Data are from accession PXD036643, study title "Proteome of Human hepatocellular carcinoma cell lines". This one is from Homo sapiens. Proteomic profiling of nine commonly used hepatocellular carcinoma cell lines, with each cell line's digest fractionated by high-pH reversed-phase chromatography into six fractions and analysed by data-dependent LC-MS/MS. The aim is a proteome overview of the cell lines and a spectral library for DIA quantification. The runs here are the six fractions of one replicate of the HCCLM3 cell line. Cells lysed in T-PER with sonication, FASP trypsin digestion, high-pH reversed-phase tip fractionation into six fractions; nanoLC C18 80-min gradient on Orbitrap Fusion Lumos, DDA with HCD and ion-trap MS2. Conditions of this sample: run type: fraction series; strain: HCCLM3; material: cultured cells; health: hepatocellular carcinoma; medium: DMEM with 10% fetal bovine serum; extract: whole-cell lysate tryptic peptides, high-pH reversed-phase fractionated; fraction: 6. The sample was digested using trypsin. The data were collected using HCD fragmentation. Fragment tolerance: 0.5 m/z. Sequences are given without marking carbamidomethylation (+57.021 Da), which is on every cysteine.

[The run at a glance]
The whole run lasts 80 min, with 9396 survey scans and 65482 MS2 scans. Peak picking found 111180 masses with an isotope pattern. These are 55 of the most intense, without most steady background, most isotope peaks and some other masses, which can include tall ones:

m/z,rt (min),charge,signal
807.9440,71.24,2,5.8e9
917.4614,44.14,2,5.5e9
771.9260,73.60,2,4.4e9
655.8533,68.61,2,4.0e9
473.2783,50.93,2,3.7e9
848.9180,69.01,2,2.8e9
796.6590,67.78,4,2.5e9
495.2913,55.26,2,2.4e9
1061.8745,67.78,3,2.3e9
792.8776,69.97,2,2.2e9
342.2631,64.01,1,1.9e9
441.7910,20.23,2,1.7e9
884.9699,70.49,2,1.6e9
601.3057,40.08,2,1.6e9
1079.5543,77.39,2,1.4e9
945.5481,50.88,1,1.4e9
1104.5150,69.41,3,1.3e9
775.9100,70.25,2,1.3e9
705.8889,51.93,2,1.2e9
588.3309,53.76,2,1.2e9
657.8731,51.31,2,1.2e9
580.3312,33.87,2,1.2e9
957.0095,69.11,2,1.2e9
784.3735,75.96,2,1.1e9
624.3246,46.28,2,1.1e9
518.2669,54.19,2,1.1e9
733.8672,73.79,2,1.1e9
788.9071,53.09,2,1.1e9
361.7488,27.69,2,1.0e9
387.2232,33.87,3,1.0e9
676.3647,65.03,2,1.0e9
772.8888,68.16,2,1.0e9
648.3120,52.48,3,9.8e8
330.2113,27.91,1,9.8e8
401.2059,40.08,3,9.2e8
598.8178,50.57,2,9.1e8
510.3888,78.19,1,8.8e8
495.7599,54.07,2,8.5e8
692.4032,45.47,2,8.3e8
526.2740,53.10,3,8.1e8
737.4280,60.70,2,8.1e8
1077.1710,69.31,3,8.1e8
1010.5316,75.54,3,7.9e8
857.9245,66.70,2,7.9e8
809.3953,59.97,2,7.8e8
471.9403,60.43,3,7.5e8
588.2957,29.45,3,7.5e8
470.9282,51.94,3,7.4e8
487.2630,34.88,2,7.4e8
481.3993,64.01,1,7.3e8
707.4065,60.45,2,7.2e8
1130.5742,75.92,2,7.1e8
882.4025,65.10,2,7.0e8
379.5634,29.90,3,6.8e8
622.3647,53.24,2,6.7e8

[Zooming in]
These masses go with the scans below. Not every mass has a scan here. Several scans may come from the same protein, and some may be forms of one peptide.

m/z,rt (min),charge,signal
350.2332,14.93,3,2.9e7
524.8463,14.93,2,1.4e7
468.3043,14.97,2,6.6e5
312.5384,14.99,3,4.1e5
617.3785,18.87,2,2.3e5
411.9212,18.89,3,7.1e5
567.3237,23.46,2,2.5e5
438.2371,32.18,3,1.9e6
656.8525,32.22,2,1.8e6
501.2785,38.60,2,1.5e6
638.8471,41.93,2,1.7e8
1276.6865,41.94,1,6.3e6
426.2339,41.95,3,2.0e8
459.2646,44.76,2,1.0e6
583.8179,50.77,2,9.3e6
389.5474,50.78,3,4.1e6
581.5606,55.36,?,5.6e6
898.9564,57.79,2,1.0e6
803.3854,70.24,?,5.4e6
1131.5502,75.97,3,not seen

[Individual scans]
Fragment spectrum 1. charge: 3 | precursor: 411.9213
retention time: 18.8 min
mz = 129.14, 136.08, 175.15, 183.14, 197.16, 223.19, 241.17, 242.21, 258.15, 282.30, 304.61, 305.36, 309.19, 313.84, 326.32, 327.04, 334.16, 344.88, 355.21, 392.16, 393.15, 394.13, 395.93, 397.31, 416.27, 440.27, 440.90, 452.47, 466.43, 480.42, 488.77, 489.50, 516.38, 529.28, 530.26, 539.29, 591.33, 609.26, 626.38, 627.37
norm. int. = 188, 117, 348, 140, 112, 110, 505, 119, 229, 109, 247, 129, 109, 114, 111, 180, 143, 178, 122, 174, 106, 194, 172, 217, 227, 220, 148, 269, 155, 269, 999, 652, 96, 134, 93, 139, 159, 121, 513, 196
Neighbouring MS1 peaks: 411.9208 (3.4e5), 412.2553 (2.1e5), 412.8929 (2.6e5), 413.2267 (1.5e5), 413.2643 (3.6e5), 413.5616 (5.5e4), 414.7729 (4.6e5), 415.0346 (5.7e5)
Labelled peaks: {"175.15": "y1", "416.27": "y3", "529.28": "y4", "626.38": "y5", "313.84": "y5²⁺", "440.27": "y7²⁺", "488.77": "y8²⁺", "258.15": "b2", "355.21": "b3", "466.43": "b8²⁺", "241.17": "b2-NH3", "627.37": "y5 13C"}
Proposed peptide: TRPPRPILQR
Confidence: 99%
From: OTU domain-containing protein 7B (OTUD7B, Q6GQQ9)

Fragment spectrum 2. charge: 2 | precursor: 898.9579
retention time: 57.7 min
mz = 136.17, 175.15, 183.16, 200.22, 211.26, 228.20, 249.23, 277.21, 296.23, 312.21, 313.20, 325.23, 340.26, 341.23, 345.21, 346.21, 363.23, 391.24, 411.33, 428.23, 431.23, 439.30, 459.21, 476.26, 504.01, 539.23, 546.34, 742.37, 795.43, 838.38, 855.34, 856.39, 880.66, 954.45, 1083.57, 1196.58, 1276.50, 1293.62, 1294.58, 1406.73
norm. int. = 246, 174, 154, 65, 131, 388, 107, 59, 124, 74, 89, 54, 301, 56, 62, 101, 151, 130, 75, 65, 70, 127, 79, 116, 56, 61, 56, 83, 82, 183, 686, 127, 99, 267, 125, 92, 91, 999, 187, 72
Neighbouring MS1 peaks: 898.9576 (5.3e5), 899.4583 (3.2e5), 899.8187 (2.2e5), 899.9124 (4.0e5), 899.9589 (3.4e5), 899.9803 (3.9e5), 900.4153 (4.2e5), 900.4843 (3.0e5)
Labelled peaks: {"175.15": "y1", "312.21": "y2", "855.34": "y7", "954.45": "y8", "1083.57": "y9", "1196.58": "y10", "1293.62": "y11", "1406.73": "y12", "228.20": "b3", "391.24": "b4", "838.38": "y7-NH3", "200.22": "a3", "363.23": "a4", "476.26": "a5", "136.17": "imm. Y", "856.39": "y7 13C", "1294.58": "y11 13C"}
Proposed peptide: GGIYLPLEVPASQCHR
Confidence: 99%
From: OTU domain-containing protein 7B (OTUD7B, Q6GQQ9)

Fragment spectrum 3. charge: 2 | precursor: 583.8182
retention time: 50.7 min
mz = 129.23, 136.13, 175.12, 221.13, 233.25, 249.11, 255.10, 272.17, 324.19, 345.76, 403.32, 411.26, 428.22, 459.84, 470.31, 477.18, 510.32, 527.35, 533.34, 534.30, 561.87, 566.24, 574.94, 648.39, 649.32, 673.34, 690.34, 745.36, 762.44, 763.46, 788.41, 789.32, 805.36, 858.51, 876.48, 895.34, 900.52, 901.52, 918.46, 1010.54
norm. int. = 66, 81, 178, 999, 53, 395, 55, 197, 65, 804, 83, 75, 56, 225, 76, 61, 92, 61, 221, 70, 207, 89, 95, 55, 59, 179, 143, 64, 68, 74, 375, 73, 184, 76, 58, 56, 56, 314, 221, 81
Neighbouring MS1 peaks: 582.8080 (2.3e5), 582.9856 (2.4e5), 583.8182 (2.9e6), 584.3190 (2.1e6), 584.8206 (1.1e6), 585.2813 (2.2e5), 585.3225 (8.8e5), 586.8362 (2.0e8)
Labelled peaks: {"175.12": "y1", "272.17": "y2", "428.22": "y3", "527.35": "y4", "690.34": "y5", "345.76": "y5²⁺", "805.36": "y6", "403.32": "y6²⁺", "918.46": "y7", "459.84": "y7²⁺", "533.34": "y8²⁺", "249.11": "b2", "477.18": "b4", "895.34": "b7", "255.10": "y2-NH3", "411.26": "y3-NH3", "510.32": "y4-NH3", "673.34": "y5-NH3", "788.41": "y6-NH3", "900.52": "y7-H2O", "221.13": "a2", "574.94": "precursor-H2O²⁺", "136.13": "imm. Y", "789.32": "y6-NH3 13C"}
Proposed peptide: TFLDYVRPR
Confidence: 99%
From: Sterol O-acyltransferase 1 (SOAT1, P35610)

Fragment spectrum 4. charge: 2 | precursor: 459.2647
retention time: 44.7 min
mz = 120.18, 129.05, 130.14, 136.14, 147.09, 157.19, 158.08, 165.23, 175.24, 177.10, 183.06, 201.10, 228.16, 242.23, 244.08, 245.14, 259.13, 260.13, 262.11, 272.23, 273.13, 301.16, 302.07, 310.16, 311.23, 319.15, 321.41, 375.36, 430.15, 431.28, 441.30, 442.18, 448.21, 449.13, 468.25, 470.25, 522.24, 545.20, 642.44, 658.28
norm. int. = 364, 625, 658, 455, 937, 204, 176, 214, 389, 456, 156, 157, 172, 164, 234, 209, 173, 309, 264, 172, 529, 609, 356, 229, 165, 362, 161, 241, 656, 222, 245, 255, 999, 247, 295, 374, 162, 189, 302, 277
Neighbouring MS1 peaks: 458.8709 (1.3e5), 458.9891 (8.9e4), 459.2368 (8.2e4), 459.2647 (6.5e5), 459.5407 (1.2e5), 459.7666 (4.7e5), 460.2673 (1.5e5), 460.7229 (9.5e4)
Labelled peaks: {"147.09": "y1", "260.13": "y2", "470.25": "y4", "301.16": "b2", "448.21": "b3", "545.20": "b4", "658.28": "b5", "129.05": "y1-H2O", "242.23": "y2-H2O", "430.15": "b3-H2O", "273.13": "a2", "120.18": "imm. F", "136.14": "imm. Y", "431.28": "b3-H2O 13C", "449.13": "b3 13C"}
Proposed peptide: HYFPLLK
Confidence: 98%
From: Thimet oligopeptidase (THOP1, P52888)

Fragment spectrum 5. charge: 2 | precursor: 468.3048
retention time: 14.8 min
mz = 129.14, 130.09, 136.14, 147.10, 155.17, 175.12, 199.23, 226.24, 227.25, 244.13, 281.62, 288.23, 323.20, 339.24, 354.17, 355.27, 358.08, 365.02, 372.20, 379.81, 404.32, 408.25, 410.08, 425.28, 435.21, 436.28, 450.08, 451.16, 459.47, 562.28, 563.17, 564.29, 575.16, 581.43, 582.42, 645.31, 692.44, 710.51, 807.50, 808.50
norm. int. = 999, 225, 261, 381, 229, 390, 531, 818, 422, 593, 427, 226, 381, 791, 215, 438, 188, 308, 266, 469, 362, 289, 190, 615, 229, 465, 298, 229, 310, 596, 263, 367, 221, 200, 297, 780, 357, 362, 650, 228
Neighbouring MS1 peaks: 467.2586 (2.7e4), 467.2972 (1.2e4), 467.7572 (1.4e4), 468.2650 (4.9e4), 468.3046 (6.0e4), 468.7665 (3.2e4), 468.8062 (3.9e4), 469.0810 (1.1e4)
Labelled peaks: {"147.10": "y1", "244.13": "y2", "372.20": "y3", "582.42": "y5", "710.51": "y7", "807.50": "y8", "404.32": "y8²⁺", "354.17": "b4", "564.29": "b6", "692.44": "b7", "129.14": "y1-H2O", "459.47": "precursor-H2O²⁺", "808.50": "y8 13C"}
Proposed peptide: KPGAPLKPK
Confidence: 98%
From: Filamin-B (FLNB, O75369)

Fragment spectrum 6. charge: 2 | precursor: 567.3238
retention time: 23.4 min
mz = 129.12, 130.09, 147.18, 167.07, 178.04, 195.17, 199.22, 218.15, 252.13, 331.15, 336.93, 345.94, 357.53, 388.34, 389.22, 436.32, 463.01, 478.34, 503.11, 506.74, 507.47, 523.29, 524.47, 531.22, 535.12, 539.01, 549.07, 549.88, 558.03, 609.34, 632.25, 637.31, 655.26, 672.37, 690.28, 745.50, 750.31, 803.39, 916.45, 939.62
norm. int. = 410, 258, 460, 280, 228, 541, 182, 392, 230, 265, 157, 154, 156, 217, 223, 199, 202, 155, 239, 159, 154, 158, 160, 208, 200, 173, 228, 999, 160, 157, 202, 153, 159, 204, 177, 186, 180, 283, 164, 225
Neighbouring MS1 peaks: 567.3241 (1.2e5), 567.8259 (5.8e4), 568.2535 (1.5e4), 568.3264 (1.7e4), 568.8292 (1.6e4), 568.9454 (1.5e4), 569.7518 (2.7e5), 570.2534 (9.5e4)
Labelled peaks: {"147.18": "y1", "218.15": "y2", "331.15": "y3", "531.22": "y5", "745.50": "y7", "939.62": "y9", "539.01": "y10²⁺", "195.17": "b2", "252.13": "b3", "389.22": "b4", "690.28": "b7", "803.39": "b8", "916.45": "b9", "129.12": "y1-H2O", "672.37": "b7-H2O", "167.07": "a2"}
Proposed peptide: GHGHLTSILAK
Confidence: 99%
From: Ubinuclein-1 (UBN1, Q9NPG3)

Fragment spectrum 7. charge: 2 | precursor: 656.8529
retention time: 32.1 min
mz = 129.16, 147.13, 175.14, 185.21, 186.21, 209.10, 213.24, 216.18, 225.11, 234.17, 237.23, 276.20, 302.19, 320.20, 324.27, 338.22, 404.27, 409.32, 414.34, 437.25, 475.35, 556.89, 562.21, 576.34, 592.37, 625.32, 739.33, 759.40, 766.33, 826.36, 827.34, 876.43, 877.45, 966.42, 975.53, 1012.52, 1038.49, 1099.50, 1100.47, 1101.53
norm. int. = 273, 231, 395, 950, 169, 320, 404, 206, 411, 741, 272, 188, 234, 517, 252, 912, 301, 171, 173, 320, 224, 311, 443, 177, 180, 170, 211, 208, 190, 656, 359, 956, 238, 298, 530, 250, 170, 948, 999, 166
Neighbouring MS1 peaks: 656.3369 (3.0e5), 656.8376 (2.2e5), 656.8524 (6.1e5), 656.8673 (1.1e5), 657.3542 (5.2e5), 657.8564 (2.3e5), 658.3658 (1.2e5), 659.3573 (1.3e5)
Labelled peaks: {"147.13": "y1", "234.17": "y2", "404.27": "y4", "475.35": "y5", "562.21": "y6", "876.43": "y8", "975.53": "y9", "556.89": "y10²⁺", "338.22": "b3", "437.25": "b4", "966.42": "b9", "129.16": "y1-H2O", "216.18": "y2-H2O", "320.20": "b3-H2O", "409.32": "a4", "877.45": "y8 13C"}
Proposed peptide: ISHVWQSAGISK
Confidence: 99%
From: Tyrosine-protein kinase Mer (MERTK, Q12866)

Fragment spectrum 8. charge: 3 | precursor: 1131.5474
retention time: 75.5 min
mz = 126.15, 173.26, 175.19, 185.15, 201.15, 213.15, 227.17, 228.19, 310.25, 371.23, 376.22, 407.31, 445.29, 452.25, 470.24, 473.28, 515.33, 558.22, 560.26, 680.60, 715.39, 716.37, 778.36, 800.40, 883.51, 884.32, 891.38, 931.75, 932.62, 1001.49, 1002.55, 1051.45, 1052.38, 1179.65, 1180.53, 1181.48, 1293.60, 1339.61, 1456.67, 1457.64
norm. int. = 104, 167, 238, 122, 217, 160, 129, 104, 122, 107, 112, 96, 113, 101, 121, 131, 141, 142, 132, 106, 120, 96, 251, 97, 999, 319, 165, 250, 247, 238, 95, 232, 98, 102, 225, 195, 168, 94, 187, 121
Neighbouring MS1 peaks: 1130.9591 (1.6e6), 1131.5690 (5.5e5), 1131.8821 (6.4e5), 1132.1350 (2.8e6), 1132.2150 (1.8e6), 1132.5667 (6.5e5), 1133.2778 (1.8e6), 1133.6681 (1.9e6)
Labelled peaks: {"175.19": "y1", "560.26": "y6", "778.36": "y8", "891.38": "y9", "1051.45": "y10", "1180.53": "y11", "1293.60": "y12", "1456.67": "y13", "883.51": "y16²⁺", "931.75": "y17²⁺", "1339.61": "y25²⁺", "201.15": "b2", "715.39": "b7", "371.23": "b4-H2O", "470.24": "b5-H2O", "1052.38": "y10 13C", "1181.48": "y11 13C", "1457.64": "y13 13C"}
Proposed peptide: SISTVNLSENSSVVIPPPDYLECLSMGAAADR
Confidence: 90%
From: BAR/IMD domain-containing adapter protein 2-like 1 (BAIAP2L1, Q9UHR4)

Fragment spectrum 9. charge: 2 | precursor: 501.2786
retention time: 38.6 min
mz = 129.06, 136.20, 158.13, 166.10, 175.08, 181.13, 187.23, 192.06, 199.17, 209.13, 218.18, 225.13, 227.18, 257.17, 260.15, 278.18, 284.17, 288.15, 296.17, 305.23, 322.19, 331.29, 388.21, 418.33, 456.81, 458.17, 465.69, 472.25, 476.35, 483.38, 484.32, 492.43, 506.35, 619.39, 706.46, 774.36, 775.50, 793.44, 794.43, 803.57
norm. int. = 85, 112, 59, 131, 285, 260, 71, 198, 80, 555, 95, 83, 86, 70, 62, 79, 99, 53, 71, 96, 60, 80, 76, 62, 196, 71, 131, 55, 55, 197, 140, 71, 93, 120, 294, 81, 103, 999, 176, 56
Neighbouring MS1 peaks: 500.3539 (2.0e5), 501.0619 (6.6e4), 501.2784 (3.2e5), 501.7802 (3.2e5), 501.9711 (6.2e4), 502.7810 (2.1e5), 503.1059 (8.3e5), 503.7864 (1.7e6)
Labelled peaks: {"175.08": "y1", "322.19": "y2", "506.35": "y4", "619.39": "y5", "706.46": "y6", "793.44": "y7", "465.69": "y8²⁺", "209.13": "b2", "296.17": "b3", "284.17": "b6²⁺", "158.13": "y1-NH3", "305.23": "y2-NH3", "418.33": "y3-NH3", "775.50": "y7-H2O", "388.21": "y7-H2O²⁺", "456.81": "y8-H2O²⁺", "278.18": "b3-H2O", "181.13": "a2", "192.06": "b4²⁺ or b2-NH3", "492.43": "precursor-H2O²⁺", "794.43": "y7 13C"}
Proposed peptide: AHSSLALFR
Confidence: 99%
From: SPRY domain-containing protein 4 (SPRYD4, Q8WW59)

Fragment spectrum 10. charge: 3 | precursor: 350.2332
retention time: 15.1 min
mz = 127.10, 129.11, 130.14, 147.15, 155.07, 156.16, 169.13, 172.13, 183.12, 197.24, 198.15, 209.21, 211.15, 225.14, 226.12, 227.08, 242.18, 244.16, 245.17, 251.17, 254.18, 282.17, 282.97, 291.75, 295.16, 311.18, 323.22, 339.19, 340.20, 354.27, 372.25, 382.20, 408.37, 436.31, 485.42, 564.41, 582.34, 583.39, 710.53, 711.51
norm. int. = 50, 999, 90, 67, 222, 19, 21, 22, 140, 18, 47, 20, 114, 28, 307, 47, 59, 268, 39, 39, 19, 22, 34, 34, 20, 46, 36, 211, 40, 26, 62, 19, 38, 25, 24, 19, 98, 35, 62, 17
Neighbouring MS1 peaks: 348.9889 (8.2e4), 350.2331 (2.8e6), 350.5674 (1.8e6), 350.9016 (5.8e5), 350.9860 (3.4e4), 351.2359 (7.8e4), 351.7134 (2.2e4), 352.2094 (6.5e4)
Compared with scan 5, the neutral mass is about 113.08 Da heavier. The peaks in common include scan 5's y1, y2, y3, y5 and y7.
Labelled peaks: {"147.15": "y1", "244.16": "y2", "372.25": "y3", "485.42": "y4", "582.34": "y5", "291.75": "y5²⁺", "710.53": "y7", "242.18": "b2", "564.41": "b6", "129.11": "y1-H2O", "226.12": "y2-H2O", "354.27": "y3-H2O", "311.18": "a3", "339.19": "b3 or b7²⁺", "583.39": "y5 13C", "711.51": "y7 13C"}
Proposed peptide: LKPGAPLKPK
Confidence: 99%
From: Filamin-B (FLNB, O75369)

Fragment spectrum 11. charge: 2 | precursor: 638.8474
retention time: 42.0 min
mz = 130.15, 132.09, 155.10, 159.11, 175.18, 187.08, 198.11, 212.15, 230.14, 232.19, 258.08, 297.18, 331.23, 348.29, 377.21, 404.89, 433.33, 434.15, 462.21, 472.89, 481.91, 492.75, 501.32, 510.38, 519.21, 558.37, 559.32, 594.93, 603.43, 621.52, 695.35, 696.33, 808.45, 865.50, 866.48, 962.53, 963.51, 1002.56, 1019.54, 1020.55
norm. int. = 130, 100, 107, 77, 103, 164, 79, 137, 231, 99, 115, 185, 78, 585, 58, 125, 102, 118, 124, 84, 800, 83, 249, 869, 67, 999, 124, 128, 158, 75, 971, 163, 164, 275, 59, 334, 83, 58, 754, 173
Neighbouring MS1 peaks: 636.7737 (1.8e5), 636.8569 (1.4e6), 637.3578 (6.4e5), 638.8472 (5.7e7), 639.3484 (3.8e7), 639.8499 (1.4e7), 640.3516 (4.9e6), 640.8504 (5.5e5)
Labelled peaks: {"175.18": "y1", "232.19": "y2", "331.23": "y3", "501.32": "y5", "558.37": "y6", "695.35": "y7", "348.29": "y7²⁺", "808.45": "y8", "404.89": "y8²⁺", "865.50": "y9", "433.33": "y9²⁺", "962.53": "y10", "481.91": "y10²⁺", "1019.54": "y11", "510.38": "y11²⁺", "603.43": "y12²⁺", "258.08": "b2", "1002.56": "y11-NH3", "297.18": "b3-H2O", "230.14": "a2", "159.11": "imm. W", "559.32": "y6 13C", "696.33": "y7 13C", "866.48": "y9 13C", "963.51": "y10 13C", "1020.55": "y11 13C"}
Proposed peptide: AWGPGLHGGIVGR
Confidence: 99%
From: Filamin-B (FLNB, O75369)

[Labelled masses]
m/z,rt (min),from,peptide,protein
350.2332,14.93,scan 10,LKPGAPLKPK,FLNB
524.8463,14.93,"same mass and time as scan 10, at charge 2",LKPGAPLKPK,FLNB
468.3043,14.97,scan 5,KPGAPLKPK,FLNB
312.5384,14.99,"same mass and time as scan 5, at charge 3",KPGAPLKPK,FLNB
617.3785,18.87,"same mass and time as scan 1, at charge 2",TRPPRPILQR,OTUD7B
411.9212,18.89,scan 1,TRPPRPILQR,OTUD7B
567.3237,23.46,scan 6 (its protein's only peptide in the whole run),GHGHLTSILAK,UBN1 (rests on one peptide)
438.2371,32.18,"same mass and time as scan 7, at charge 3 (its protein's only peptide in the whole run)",ISHVWQSAGISK,MERTK (rests on one peptide)
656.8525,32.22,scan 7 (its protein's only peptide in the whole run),ISHVWQSAGISK,MERTK (rests on one peptide)
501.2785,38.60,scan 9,AHSSLALFR,SPRYD4
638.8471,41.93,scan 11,AWGPGLHGGIVGR,FLNB
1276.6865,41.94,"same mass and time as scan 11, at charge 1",AWGPGLHGGIVGR,FLNB
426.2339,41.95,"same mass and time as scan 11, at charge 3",AWGPGLHGGIVGR,FLNB
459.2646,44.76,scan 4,HYFPLLK,THOP1
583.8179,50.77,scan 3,TFLDYVRPR,SOAT1
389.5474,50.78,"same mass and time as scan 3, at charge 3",TFLDYVRPR,SOAT1
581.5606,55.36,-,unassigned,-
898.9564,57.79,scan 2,GGIYLPLEVPASQCHR,OTUD7B
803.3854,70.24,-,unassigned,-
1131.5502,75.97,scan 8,SISTVNLSENSSVVIPPPDYLECLSMGAAADR,BAIAP2L1

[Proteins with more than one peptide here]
- Scans 1 and 2: 2 peptides of OTU domain-containing protein 7B (OTUD7B, Q6GQQ9). These scans cover residues 76-85 and 332-347 of its 843 residues.
- Scans 5, 10 and 11: 3 peptides of Filamin-B (FLNB, O75369). These scans cover residues 242-251 and 554-566 of its 2602 residues.